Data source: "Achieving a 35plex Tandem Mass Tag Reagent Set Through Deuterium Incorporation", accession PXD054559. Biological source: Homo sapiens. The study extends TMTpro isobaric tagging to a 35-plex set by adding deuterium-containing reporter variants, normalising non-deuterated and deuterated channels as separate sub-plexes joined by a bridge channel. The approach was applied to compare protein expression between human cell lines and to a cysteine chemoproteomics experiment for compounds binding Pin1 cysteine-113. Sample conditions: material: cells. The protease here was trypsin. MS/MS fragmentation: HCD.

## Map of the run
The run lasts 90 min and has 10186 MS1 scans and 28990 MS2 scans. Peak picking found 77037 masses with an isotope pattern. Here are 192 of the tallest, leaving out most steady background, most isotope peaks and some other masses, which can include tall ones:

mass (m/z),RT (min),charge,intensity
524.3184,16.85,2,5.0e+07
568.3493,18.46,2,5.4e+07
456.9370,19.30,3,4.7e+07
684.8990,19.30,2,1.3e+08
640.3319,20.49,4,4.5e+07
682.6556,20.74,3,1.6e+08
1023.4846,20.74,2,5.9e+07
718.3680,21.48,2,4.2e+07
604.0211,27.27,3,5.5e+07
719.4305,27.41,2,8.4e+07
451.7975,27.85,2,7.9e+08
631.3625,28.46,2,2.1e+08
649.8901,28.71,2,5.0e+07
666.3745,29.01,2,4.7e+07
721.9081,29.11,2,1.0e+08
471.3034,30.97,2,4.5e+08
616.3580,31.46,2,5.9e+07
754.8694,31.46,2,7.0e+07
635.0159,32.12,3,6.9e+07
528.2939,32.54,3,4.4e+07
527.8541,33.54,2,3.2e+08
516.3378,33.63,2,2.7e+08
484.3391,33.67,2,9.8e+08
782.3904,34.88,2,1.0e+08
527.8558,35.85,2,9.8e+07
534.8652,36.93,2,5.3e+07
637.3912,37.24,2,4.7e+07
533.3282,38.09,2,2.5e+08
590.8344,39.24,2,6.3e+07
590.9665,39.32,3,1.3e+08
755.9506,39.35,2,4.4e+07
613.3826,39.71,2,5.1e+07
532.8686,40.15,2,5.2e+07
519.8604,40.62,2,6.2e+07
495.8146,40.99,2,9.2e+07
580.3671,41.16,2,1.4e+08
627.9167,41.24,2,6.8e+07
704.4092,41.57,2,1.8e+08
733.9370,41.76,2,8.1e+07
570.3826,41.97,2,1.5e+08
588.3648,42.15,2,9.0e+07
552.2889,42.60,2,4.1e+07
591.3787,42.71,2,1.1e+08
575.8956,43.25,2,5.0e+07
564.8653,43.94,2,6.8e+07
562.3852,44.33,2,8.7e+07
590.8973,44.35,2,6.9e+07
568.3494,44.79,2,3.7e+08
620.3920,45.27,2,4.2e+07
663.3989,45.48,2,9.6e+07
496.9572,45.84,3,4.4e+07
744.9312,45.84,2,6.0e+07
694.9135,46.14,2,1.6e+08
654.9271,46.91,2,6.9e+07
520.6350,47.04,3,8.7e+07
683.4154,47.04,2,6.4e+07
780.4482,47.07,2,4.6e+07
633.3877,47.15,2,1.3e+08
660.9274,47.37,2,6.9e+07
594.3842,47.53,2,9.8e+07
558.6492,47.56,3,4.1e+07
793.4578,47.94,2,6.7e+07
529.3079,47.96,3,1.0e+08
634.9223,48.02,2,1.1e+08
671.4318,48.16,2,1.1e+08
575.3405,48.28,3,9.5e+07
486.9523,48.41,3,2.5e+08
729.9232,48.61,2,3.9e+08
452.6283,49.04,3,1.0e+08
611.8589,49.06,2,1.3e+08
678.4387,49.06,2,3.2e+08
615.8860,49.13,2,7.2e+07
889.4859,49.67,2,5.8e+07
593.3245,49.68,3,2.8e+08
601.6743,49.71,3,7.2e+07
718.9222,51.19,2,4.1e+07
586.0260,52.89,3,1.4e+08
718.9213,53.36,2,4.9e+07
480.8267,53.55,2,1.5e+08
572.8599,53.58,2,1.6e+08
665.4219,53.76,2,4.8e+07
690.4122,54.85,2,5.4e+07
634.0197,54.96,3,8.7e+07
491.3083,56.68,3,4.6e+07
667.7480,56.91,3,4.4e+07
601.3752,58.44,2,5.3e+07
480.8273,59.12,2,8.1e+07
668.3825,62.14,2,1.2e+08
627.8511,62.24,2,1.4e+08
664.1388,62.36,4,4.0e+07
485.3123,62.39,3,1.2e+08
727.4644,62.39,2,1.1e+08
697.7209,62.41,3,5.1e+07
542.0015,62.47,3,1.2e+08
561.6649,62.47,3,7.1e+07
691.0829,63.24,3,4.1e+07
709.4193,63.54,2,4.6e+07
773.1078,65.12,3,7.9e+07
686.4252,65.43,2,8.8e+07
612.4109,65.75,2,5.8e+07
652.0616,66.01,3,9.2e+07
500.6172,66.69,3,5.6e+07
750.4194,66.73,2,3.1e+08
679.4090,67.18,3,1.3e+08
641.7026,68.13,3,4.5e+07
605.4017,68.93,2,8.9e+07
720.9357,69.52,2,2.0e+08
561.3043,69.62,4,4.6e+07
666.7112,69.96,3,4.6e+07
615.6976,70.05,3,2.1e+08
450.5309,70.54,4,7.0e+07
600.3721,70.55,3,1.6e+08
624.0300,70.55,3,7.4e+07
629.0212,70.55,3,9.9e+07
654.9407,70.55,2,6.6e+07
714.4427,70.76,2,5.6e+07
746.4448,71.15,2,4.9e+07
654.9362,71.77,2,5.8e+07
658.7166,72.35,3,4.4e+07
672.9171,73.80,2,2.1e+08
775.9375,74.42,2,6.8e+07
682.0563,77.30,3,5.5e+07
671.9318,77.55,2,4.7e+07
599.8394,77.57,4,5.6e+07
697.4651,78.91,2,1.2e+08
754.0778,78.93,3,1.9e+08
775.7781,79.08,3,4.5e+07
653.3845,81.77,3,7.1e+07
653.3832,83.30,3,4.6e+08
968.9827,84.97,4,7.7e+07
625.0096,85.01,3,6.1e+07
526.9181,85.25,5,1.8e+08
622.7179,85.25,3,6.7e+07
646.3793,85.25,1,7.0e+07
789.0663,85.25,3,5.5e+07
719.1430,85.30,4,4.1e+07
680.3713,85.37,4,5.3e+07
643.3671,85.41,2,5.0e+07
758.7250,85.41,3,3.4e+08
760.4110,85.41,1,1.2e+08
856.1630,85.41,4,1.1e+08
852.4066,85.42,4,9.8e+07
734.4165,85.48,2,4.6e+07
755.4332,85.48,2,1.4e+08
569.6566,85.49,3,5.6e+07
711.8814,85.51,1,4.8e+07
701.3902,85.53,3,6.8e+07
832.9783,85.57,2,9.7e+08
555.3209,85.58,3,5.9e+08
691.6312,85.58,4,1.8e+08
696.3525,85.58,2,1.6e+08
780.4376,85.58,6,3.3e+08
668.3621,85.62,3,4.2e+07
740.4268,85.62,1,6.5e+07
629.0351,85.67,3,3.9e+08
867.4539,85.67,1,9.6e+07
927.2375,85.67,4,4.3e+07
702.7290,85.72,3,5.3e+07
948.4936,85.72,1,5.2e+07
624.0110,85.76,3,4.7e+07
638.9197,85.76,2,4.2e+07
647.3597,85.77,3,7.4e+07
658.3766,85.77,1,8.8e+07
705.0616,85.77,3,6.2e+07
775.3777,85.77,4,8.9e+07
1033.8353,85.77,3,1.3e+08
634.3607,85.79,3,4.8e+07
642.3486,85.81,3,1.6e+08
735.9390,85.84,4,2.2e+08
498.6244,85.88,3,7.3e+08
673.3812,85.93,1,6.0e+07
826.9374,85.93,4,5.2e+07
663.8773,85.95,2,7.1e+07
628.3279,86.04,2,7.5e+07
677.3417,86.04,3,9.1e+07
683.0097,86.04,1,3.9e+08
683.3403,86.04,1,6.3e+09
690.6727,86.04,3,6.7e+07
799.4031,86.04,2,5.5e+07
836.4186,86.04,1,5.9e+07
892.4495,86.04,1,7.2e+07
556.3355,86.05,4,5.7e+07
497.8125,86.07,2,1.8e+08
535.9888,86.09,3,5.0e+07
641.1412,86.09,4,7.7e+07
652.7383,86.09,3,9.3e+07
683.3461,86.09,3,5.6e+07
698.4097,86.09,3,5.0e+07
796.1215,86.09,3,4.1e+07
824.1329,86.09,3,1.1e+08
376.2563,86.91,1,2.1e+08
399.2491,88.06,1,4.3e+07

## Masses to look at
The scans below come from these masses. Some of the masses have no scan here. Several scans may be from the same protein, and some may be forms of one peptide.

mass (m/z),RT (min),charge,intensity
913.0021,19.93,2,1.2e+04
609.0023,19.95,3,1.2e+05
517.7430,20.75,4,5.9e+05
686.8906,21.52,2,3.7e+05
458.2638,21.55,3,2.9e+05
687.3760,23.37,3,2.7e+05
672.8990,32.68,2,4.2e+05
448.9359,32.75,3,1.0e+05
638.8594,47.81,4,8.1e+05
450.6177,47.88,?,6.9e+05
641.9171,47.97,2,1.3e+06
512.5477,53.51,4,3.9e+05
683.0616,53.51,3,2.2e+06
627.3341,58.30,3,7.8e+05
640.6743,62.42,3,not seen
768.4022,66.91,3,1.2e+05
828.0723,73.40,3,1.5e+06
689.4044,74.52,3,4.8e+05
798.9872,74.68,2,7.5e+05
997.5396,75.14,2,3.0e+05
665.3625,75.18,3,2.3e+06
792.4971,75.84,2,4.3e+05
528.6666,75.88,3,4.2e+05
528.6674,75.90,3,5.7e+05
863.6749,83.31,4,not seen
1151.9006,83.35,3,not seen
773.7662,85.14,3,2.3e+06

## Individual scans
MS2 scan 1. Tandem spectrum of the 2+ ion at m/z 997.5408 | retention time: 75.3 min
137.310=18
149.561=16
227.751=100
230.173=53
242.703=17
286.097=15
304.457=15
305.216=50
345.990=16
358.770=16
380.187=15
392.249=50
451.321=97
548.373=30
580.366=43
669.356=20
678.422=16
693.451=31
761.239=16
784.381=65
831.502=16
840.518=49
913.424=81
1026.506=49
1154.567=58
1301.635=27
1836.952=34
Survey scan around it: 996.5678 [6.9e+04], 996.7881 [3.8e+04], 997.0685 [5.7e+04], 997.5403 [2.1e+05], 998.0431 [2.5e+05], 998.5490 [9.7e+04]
What each peak is: 451.321 [y1 +K(+304.21)], 580.366 [y2 +E], 693.451 [y3 +L], 840.518 [y4 +F], 392.249 [b1 +(+304.21)-S], 669.356 [b3 +YN], 784.381 [b4 +D], 913.424 [b5 +E], 1026.506 [b6 +L], 1154.567 [b7 +Q], 1301.635 [b8 +F], 305.216 [intact tag]
Shortlist:
1. (+304.21)-SYNDELQFLEK(+304.21) - 99%

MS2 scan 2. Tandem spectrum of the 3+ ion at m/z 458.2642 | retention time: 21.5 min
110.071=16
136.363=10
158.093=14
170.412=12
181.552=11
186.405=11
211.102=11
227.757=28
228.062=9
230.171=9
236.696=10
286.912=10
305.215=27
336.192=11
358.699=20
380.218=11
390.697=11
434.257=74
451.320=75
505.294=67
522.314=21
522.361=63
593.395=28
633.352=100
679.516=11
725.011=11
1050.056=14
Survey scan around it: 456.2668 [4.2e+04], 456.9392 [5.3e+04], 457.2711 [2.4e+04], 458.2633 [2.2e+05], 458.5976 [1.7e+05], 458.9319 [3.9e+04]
What each peak is: 451.320 [y1 +K(+304.21)], 522.361 [y2 +A], 593.395 [y3 +A], 434.257 [b1 +(+304.21)-E], 505.294 [b2 +A], 633.352 [b3 +Q], 305.215 [intact tag]
Shortlist:
1. (+304.21)-EAQM(+15.99)AAK(+304.21) - 99%

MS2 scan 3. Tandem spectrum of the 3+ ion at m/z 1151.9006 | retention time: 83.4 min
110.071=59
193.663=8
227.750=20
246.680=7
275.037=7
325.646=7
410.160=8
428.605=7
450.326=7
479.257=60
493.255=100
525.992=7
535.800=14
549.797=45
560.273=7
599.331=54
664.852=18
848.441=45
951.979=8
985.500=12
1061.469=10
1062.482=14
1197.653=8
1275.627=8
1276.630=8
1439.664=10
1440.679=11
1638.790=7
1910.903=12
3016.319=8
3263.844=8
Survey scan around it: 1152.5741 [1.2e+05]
What each peak is: 1061.469 [y10], 848.441 [b6], 985.500 [b7 +H], 493.255 [b7^2+], 549.797 [b8^2+ +L], 1197.653 [b9 +V], 599.331 [b9^2+], 664.852 [b10^2+ +M], 110.071 [imm(H)]
Shortlist:
1. (+304.21)-VASGNDHLVMLTADGDLYTLGC(+57.02)GEQGQLGR selected as M+2 - 50%

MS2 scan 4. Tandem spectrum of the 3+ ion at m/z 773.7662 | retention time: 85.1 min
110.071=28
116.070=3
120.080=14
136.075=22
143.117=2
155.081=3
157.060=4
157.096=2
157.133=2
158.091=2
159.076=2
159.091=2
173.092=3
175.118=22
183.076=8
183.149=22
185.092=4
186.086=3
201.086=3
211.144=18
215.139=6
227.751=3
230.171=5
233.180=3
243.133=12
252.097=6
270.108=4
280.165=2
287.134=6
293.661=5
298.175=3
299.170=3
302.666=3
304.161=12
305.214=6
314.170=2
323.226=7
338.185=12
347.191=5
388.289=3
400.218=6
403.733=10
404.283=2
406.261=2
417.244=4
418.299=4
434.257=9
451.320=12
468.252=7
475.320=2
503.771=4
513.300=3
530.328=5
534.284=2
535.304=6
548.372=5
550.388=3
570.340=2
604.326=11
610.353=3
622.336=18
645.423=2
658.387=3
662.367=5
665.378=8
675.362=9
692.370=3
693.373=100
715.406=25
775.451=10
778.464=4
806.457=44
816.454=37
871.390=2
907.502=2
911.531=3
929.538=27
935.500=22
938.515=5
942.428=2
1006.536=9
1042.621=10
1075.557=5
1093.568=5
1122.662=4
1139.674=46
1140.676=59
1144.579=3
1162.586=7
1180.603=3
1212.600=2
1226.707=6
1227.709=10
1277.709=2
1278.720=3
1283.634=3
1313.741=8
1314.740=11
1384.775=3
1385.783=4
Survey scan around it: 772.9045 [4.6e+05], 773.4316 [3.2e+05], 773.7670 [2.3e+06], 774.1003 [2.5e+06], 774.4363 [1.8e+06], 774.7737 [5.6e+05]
What each peak is: 175.118 [y1 +R], 304.161 [y2 +E], 417.244 [y3 +L], 530.328 [y4 +I], 658.387 [y5 +Q], 715.406 [y6 +G], 816.454 [y7 +T], 929.538 [y8 +L], 1042.621 [y9 +L], 1139.674 [y10 +P], 570.340 [y10^2+], 1226.707 [y11 +S], 1313.741 [y12 +S], 1384.775 [y13 +A], 434.257 [b1 +(+304.21)-E], 535.304 [b2 +T], 622.336 [b3 +S], 693.373 [b4 +A], 806.457 [b5 +L], 935.500 [b6 +E], 1006.536 [b7 +A], 1093.568 [b8 +S], 1180.603 [b9 +S], 158.091 [y1-NH3], 287.134 [y2-NH3], 400.218 [y3-NH3], 513.300 [y4-NH3], 911.531 [y8-H2O], 604.326 [b3-H2O], 675.362 [b4-H2O], 1075.557 [b8-H2O], 1162.586 [b9-H2O], 406.261 [a1], 665.378 [a4], 778.464 [a5], 907.502 [a6], 157.096 [internal SP-CO], 159.076 [internal SA], 173.092 [internal EA-CO], 183.076 [internal EA-H2O], 183.149 [internal PL-CO], 185.092 [internal SP], 186.086 [internal GQ], 201.086 [internal EA], 211.144 [internal PL], 215.139 [internal LT], 243.133 [internal LE], 280.165 [internal SPL-H2O], 298.175 [internal SPL], 299.170 [internal GQI], 314.170 [internal ALE], 610.353 [internal PLLTGQ], 305.214 [intact tag], 1140.676 [y10 13C], 1314.740 [y12 13C], 1385.783 [y13 13C]
Shortlist:
1. (+304.21)-ETSALEASSPLLTGQILER - 99%

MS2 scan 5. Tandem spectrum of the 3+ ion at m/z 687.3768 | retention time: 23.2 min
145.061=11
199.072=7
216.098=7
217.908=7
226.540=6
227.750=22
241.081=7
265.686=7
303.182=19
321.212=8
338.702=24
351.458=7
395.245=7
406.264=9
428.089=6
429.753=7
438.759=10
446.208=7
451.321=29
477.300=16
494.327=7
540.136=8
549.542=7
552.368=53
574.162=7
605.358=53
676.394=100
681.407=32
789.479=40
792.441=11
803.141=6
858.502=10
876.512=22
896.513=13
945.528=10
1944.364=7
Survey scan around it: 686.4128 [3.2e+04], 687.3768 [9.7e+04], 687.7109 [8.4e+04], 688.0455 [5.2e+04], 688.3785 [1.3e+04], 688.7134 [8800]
What each peak is: 451.321 [y1 +K(+304.21)], 552.368 [y2 +T], 681.407 [y3 +E], 406.264 [b1 +(+304.21)-T], 477.300 [b2 +A], 605.358 [b3 +Q], 676.394 [b4 +A], 789.479 [b5 +L], 876.512 [b6 +S], 792.441 [y4-NH3], 858.502 [b6-H2O], 945.528 [b7-H2O], 145.061 [internal SG], 216.098 [internal SQ]
Shortlist:
1. (+304.21)-TAQALSSGSGSQETK(+304.21) - 99%

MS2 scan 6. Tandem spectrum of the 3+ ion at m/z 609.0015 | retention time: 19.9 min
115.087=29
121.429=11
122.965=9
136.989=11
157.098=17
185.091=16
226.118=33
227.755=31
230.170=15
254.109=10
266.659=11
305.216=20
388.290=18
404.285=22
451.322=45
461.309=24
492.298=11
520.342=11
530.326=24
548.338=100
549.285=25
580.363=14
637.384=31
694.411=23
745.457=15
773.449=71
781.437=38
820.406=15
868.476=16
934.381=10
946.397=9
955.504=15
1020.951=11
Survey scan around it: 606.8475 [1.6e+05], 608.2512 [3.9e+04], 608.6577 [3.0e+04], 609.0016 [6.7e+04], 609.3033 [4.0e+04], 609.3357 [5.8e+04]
What each peak is: 451.322 [y1 +K(+304.21)], 580.363 [y2 +E], 637.384 [y3 +G], 694.411 [y4 +G], 781.437 [y5 +S], 868.476 [y6 +S], 955.504 [y7 +S], 404.285 [b1 +(+304.21)-V], 461.309 [b2 +G], 548.338 [b3 +S], 773.449 [b5 +PQ], 530.326 [b3-H2O], 520.342 [a3], 745.457 [a5], 157.098 [internal SP-CO], 185.091 [internal SP], 226.118 [internal PQ], 305.216 [intact tag]
Shortlist:
1. (+304.21)-VGSPQPSSSGGEK(+304.21) - 99%

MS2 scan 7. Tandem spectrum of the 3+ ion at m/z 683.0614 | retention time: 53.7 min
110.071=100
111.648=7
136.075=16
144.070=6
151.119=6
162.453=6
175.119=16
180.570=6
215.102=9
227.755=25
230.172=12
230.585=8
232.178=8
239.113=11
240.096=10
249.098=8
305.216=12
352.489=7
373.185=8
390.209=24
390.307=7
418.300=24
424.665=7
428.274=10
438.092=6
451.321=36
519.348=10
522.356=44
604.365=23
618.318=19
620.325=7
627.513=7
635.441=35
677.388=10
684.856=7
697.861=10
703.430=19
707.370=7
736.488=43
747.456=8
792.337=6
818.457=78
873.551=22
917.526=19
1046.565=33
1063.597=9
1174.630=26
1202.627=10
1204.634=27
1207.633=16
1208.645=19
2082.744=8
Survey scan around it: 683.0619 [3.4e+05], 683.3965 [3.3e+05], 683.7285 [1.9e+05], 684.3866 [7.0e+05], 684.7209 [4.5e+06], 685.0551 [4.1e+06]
What each peak is: 451.321 [y1 +K(+304.21)], 522.356 [y2 +A], 635.441 [y3 +L], 736.488 [y4 +T], 873.551 [y5 +H], 418.300 [b1 +(+304.21)-I], 604.365 [b3 +GE], 703.430 [b4 +V], 818.457 [b5 +D], 917.526 [b6 +V], 1046.565 [b7 +E], 1174.630 [b8 +Q], 428.274 [y5-H2O^2+], 697.861 [b10-H2O^2+], 390.307 [a1], 677.388 [precursor-NH3^3+], 215.102 [internal VD], 239.113 [internal HT], 110.071 [imm(H)], 305.216 [intact tag]
Shortlist:
1. (+304.21)-IGEVDVEQHTLAK(+304.21) - 99%

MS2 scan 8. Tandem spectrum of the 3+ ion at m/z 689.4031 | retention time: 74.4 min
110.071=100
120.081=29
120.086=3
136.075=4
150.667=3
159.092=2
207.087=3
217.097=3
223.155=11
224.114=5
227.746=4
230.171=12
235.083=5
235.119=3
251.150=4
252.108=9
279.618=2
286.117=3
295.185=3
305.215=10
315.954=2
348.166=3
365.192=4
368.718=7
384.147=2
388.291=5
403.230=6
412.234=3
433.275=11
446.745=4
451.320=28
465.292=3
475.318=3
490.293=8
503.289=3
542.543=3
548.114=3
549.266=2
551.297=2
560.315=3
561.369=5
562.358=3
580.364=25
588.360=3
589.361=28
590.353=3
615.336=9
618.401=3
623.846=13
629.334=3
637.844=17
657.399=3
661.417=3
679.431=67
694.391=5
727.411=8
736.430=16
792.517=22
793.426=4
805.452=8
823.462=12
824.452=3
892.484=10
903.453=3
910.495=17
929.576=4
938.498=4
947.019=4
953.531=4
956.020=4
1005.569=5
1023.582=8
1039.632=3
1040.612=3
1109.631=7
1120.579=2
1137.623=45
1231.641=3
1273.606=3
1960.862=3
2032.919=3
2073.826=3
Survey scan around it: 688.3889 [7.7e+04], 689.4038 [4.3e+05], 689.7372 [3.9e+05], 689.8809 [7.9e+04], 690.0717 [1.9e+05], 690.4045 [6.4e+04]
What each peak is: 451.320 [y1 +K(+304.21)], 580.364 [y2 +E], 679.431 [y3 +V], 792.517 [y4 +I], 929.576 [y5 +H], 465.292 [y5^2+], 433.275 [b1 +(+304.21)-Q], 490.293 [b2 +G], 589.361 [b3 +V], 736.430 [b4 +F], 823.462 [b5 +S], 910.495 [b6 +S], 1023.582 [b7 +L], 1137.623 [b8 +N], 637.844 [b9^2+ +H], 694.391 [b10^2+ +I], 562.358 [y2-H2O], 661.417 [y3-H2O], 805.452 [b5-H2O], 892.484 [b6-H2O], 1005.569 [b7-H2O], 629.334 [b9-NH3^2+], 561.369 [a3], 1109.631 [a8], 223.155 [internal HI-CO], 224.114 [internal NH-CO], 251.150 [internal HI], 252.108 [internal NH], 365.192 [internal LNH], 110.071 [imm(H)], 120.081 [imm(F)], 305.215 [intact tag]
Shortlist:
1. (+304.21)-QGVFSSLNHIVEK(+304.21) - 99%

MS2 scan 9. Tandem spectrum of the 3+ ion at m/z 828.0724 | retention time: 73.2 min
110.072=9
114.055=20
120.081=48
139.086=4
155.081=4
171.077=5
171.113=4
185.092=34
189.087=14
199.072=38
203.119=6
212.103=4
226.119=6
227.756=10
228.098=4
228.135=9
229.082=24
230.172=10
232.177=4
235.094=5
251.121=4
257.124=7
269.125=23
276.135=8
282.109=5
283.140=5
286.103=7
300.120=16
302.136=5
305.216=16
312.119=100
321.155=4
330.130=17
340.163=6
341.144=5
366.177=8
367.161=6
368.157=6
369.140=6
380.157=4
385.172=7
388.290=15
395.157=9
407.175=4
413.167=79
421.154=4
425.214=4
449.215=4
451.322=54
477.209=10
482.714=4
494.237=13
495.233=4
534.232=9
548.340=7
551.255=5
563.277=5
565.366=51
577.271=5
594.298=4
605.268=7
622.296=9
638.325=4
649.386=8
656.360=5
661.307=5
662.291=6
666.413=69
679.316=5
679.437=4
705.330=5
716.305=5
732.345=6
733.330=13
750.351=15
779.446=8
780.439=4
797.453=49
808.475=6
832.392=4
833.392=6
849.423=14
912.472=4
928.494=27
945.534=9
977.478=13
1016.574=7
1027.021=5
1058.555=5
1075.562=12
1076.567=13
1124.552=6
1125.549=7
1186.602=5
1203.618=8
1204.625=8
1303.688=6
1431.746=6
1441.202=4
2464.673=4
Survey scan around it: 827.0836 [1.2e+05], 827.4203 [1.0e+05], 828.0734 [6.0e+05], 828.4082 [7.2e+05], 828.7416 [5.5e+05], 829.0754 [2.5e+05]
What each peak is: 451.322 [y1 +K(+304.21)], 565.366 [y2 +N], 666.413 [y3 +T], 797.453 [y4 +M], 928.494 [y5 +M], 1075.562 [y6 +F], 1203.618 [y7 +Q], 114.055 [b1 +(+42.01)-A], 229.082 [b2 +D], 330.130 [b3 +T], 548.340 [y2-NH3], 649.386 [y3-NH3], 779.446 [y4-H2O], 1186.602 [y7-NH3], 312.119 [b3-H2O], 413.167 [b4-H2O], 302.136 [a3], 155.081 [internal GP], 171.113 [internal AV], 212.103 [internal PN], 226.119 [internal PQ], 228.135 [internal VQ], 257.124 [internal QGA], 269.125 [internal PNG], 276.135 [internal QF], 283.140 [internal GPQ], 340.163 [internal GPQG], 366.177 [internal PNGP], 407.175 [internal QFM], 494.237 [internal PNGPQ], 551.255 [internal PNGPQG], 120.081 [imm(F)], 305.216 [intact tag], 1076.567 [y6 13C], 1204.625 [y7 13C]
Shortlist:
1. (+42.01)-ADTTPNGPQGAGAVQFMMTNK(+304.21) - 99%

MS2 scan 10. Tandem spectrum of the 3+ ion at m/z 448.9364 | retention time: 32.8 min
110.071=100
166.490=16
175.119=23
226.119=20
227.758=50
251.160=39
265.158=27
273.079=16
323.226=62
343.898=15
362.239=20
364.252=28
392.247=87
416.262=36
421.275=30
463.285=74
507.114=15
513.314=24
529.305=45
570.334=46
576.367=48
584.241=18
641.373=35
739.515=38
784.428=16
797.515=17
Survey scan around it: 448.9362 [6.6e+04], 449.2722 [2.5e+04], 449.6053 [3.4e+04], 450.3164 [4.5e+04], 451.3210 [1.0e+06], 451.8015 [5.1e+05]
What each peak is: 175.119 [y1 +R], 416.262 [y4 +ALG], 513.314 [y5 +P], 570.334 [y6 +G], 641.373 [y7 +A], 362.239 [b1 +(+304.21)-G], 463.285 [b2 +T], 576.367 [b3 +L], 226.119 [internal AGP]
Shortlist:
1. (+304.21)-GTLQAGPALGR - 99%

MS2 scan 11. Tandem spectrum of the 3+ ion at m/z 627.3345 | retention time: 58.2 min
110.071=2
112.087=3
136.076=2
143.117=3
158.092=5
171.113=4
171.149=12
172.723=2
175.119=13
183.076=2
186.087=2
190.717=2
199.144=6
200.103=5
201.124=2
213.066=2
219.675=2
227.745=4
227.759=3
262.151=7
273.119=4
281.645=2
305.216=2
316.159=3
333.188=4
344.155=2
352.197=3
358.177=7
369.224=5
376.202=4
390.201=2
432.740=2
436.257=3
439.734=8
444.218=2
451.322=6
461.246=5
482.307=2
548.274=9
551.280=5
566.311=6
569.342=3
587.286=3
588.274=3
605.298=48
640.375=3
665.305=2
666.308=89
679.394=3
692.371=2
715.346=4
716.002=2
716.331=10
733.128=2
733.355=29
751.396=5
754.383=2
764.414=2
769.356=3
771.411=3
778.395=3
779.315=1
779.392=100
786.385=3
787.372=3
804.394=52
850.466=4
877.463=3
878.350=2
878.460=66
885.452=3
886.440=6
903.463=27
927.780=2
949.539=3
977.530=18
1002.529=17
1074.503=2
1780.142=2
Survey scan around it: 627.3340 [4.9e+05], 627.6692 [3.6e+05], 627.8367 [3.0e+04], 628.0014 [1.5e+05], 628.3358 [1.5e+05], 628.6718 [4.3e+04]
What each peak is: 175.119 [y1 +R], 262.151 [y2 +S], 333.188 [y3 +A], 461.246 [y4 +Q], 548.274 [y5 +S], 605.298 [y6 +G], 733.355 [y7 +Q], 804.394 [y8 +A], 903.463 [y9 +V], 1002.529 [y10 +V], 436.257 [b1 +(+304.21)-M], 551.280 [b2 +D], 666.308 [b3 +D], 779.392 [b4 +I], 878.460 [b5 +V], 977.530 [b6 +V], 158.092 [y1-NH3], 316.159 [y3-NH3], 444.218 [y4-NH3], 587.286 [y6-H2O], 588.274 [y6-NH3], 715.346 [y7-H2O], 716.331 [y7-NH3], 358.177 [y7-H2O^2+], 786.385 [y8-H2O], 787.372 [y8-NH3], 885.452 [y9-H2O], 886.440 [y9-NH3], 751.396 [a4], 850.466 [a5], 949.539 [a6], 143.117 [internal VA-CO], 171.113 [internal VA], 171.149 [internal VV-CO], 186.087 [internal QG], 199.144 [internal VV], 200.103 [internal AQ], 273.119 [internal QGS], 344.155 [internal AQGS], 112.087 [imm(R-NH3)], 305.216 [intact tag]
Shortlist:
1. (+304.21)-MDDIVVVAQGSQASR - 99%

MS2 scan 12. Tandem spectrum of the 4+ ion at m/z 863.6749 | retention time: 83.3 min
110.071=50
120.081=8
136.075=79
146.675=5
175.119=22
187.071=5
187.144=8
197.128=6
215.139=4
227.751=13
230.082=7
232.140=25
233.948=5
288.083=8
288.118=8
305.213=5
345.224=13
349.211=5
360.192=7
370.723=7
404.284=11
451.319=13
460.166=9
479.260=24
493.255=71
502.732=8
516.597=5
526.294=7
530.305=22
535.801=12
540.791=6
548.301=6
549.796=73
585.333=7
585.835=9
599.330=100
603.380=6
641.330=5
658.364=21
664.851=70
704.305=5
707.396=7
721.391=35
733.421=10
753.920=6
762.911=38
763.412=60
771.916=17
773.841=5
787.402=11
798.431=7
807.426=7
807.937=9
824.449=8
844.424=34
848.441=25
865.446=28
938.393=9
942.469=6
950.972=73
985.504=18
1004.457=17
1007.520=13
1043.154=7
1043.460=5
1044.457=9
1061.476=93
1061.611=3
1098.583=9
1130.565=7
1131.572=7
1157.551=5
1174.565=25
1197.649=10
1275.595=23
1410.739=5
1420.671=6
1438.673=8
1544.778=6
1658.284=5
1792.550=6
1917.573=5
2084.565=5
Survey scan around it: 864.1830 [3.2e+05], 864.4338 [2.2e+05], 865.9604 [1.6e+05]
What each peak is: 175.119 [y1 +R], 232.140 [y2 +G], 345.224 [y3 +L], 530.305 [y5 +GQ], 658.364 [y6 +Q], 787.402 [y7 +E], 844.424 [y8 +G], 1004.457 [y9 +C(+57.02)], 502.732 [y9^2+], 1061.476 [y10 +G], 1174.565 [y11 +L], 1438.673 [y13 +YT], 404.284 [b1 +(+304.21)-V], 733.421 [b5], 848.441 [b6 +D], 985.504 [b7 +H], 493.255 [b7^2+], 1098.583 [b8 +L], 549.796 [b8^2+], 1197.649 [b9 +V], 599.330 [b9^2+], 664.851 [b10^2+ +M], 721.391 [b11^2+ +L], 771.916 [b12^2+ +T], 807.426 [b13^2+ +A], 950.972 [b16^2+ +DGD], 1007.520 [b17^2+ +L], 641.330 [y6-NH3], 1043.460 [y10-H2O], 1044.457 [y10-NH3], 1420.671 [y13-H2O], 540.791 [b8-H2O^2+], 762.911 [b12-H2O^2+], 798.431 [b13-H2O^2+], 942.469 [b16-NH3^2+], 1130.565 [b19-H2O^2+], 187.071 [internal AD], 187.144 [internal LT-CO], 197.128 [internal LT-H2O], 215.139 [internal LT], 288.083 [internal DGD], 288.118 [internal TAD], 110.071 [imm(H)], 136.075 [imm(Y)], 305.213 [intact tag], 763.412 [b12-H2O^2+ 13C]
Shortlist:
1. (+304.21)-VASGNDHLVMLTADGDLYTLGC(+57.02)GEQGQLGR - 99%

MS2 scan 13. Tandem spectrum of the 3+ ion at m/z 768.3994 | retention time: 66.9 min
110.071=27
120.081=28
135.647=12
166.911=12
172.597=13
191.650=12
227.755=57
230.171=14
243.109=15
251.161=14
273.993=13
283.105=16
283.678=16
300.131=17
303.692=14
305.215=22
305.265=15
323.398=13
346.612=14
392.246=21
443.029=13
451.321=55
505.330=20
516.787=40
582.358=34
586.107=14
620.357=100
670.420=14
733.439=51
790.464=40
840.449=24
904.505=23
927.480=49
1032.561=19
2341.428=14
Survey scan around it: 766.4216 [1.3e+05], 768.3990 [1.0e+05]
What each peak is: 451.321 [y1 +K(+304.21)], 582.358 [y2 +M], 840.449 [y4 +EE], 927.480 [y5 +S], 392.246 [b1 +(+304.21)-S], 505.330 [b2 +L], 620.357 [b3 +D], 733.439 [b4 +I], 790.464 [b5 +G], 904.505 [b6 +N], 1032.561 [b7 +Q], 243.109 [internal NQ], 300.131 [internal GNQ], 305.215 [intact tag]
Shortlist:
1. (+304.21)-SLDIGNQMNVSEEMK(+304.21) - 99%

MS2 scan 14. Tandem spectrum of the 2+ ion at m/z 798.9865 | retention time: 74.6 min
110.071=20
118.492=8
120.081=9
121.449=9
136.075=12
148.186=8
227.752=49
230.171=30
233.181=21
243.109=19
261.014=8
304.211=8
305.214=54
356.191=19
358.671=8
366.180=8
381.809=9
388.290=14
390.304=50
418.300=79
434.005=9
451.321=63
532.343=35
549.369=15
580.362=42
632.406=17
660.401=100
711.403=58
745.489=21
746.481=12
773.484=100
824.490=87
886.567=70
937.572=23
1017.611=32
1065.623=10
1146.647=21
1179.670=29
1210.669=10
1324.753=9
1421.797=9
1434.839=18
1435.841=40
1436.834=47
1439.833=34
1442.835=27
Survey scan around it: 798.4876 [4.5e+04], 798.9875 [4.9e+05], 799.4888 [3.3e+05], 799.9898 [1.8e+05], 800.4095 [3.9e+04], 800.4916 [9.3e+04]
What each peak is: 451.321 [y1 +K(+304.21)], 580.362 [y2 +E], 711.403 [y3 +M], 824.490 [y4 +L], 937.572 [y5 +I], 1065.623 [y6 +Q], 1179.670 [y7 +N], 418.300 [b1 +(+304.21)-I], 532.343 [b2 +N], 660.401 [b3 +Q], 773.484 [b4 +I], 886.567 [b5 +L], 1017.611 [b6 +M], 1146.647 [b7 +E], 390.304 [a1], 632.406 [a3], 745.489 [a4], 243.109 [internal NQ], 356.191 [internal NQI], 305.214 [intact tag]
Shortlist:
1. (+304.21)-INQILMEK(+304.21) - 99%

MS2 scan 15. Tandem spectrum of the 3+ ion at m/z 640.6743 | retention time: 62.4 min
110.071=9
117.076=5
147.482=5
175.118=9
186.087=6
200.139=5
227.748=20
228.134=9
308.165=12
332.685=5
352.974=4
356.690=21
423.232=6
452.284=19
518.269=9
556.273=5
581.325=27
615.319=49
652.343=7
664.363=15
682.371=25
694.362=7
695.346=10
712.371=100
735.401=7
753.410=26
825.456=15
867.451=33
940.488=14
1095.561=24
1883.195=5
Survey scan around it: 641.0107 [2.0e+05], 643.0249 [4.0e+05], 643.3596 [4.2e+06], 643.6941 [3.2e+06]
What each peak is: 175.118 [y1 +R], 518.269 [y5], 615.319 [y6 +P], 308.165 [y6^2+], 712.371 [y7 +P], 356.690 [y7^2+], 825.456 [y8 +I], 940.488 [y9 +D], 452.284 [b1 +(+304.21)-F], 581.325 [b2 +E], 682.371 [b3 +T], 753.410 [b4 +A], 867.451 [b5 +N], 1095.561 [b7 +LD], 694.362 [y7-H2O], 695.346 [y7-NH3], 664.363 [b3-H2O], 735.401 [b4-H2O], 186.087 [internal AN], 200.139 [internal NL-CO], 228.134 [internal NL]
Shortlist:
1. (+304.21)-FETANLDIPPANASR - 99%

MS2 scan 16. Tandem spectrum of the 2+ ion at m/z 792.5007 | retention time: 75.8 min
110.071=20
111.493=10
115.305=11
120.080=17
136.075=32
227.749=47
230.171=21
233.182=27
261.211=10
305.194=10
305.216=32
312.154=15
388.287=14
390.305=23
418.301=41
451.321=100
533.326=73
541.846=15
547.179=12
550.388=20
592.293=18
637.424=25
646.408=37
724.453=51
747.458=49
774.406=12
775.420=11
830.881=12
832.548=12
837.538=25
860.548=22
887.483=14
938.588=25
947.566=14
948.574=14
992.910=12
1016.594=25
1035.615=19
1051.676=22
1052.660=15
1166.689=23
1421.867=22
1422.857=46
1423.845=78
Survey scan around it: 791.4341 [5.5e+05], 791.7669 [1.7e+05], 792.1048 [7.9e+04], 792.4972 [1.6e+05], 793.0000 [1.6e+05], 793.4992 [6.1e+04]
What each peak is: 451.321 [y1 +K(+304.21)], 550.388 [y2 +V], 637.424 [y3 +S], 724.453 [y4 +S], 837.538 [y5 +L], 938.588 [y6 +T], 1051.676 [y7 +I], 1166.689 [y8 +D], 418.301 [b1 +(+304.21)-I], 533.326 [b2 +D], 646.408 [b3 +I], 747.458 [b4 +T], 860.548 [b5 +L], 947.566 [b6 +S], 1016.594 [b7-H2O], 390.305 [a1], 832.548 [a5], 305.216 [intact tag], 948.574 [b6 13C]
Shortlist:
1. (+304.21)-IDITLSSVK(+304.21) - 99%

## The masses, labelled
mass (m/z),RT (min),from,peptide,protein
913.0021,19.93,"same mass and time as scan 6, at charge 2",(+304.21)-VGSPQPSSSGGEK(+304.21),RECQL4
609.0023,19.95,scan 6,(+304.21)-VGSPQPSSSGGEK(+304.21),RECQL4
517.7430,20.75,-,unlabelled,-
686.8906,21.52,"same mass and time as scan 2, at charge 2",(+304.21)-EAQM(+15.99)AAK(+304.21),STMN1
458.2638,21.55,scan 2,(+304.21)-EAQM(+15.99)AAK(+304.21),STMN1
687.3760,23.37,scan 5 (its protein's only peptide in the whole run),(+304.21)-TAQALSSGSGSQETK(+304.21),OXSR1 (rests on one peptide)
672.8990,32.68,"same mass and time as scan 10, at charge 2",(+304.21)-GTLQAGPALGR,RECQL4
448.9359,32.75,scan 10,(+304.21)-GTLQAGPALGR,RECQL4
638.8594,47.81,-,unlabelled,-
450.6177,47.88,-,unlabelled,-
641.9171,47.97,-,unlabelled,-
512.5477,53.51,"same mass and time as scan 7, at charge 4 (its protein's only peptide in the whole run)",(+304.21)-IGEVDVEQHTLAK(+304.21),CCNB1 (rests on one peptide)
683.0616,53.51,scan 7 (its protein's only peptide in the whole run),(+304.21)-IGEVDVEQHTLAK(+304.21),CCNB1 (rests on one peptide)
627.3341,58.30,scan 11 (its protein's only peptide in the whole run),(+304.21)-MDDIVVVAQGSQASR,BORCS5 (rests on one peptide)
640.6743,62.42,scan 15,(+304.21)-FETANLDIPPANASR,RBM12
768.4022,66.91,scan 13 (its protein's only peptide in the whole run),(+304.21)-SLDIGNQMNVSEEMK(+304.21),SCYL2 (rests on one peptide)
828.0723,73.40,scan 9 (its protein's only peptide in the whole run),(+42.01)-ADTTPNGPQGAGAVQFMMTNK(+304.21),TMEM33 (rests on one peptide)
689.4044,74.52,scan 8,(+304.21)-QGVFSSLNHIVEK(+304.21),INTS3
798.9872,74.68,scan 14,(+304.21)-INQILMEK(+304.21),INTS3
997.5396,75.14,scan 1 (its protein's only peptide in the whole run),(+304.21)-SYNDELQFLEK(+304.21),RTCB (rests on one peptide)
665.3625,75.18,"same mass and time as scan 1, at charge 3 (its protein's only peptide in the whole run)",(+304.21)-SYNDELQFLEK(+304.21),RTCB (rests on one peptide)
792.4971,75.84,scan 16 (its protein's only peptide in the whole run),(+304.21)-IDITLSSVK(+304.21),LGALS3BP (rests on one peptide)
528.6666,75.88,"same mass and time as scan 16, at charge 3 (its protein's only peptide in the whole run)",(+304.21)-IDITLSSVK(+304.21),LGALS3BP (rests on one peptide)
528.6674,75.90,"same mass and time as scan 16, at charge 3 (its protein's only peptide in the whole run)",(+304.21)-IDITLSSVK(+304.21),LGALS3BP (rests on one peptide)
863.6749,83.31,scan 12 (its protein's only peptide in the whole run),(+304.21)-VASGNDHLVMLTADGDLYTLGC(+57.02)GEQGQLGR,RCC1 (rests on one peptide)
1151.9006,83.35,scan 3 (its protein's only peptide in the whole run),(+304.21)-VASGNDHLVMLTADGDLYTLGC(+57.02)GEQGQLGR selected as M+2 (uncertain),"RCC1, if the peptide is right (rests on one peptide)"
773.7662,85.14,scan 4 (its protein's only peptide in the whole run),(+304.21)-ETSALEASSPLLTGQILER,COG2 (rests on one peptide)

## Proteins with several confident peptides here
- Scans 6 and 10: 2 peptides of ATP-dependent DNA helicase Q4 (RECQL4, O94761). These scans cover residues 115-125 and 249-261 of its 1208 residues.
- Scans 8 and 14: 2 peptides of Integrator complex subunit 3 (INTS3, Q68E01). These scans cover residues 126-133 and 455-467 of its 1043 residues.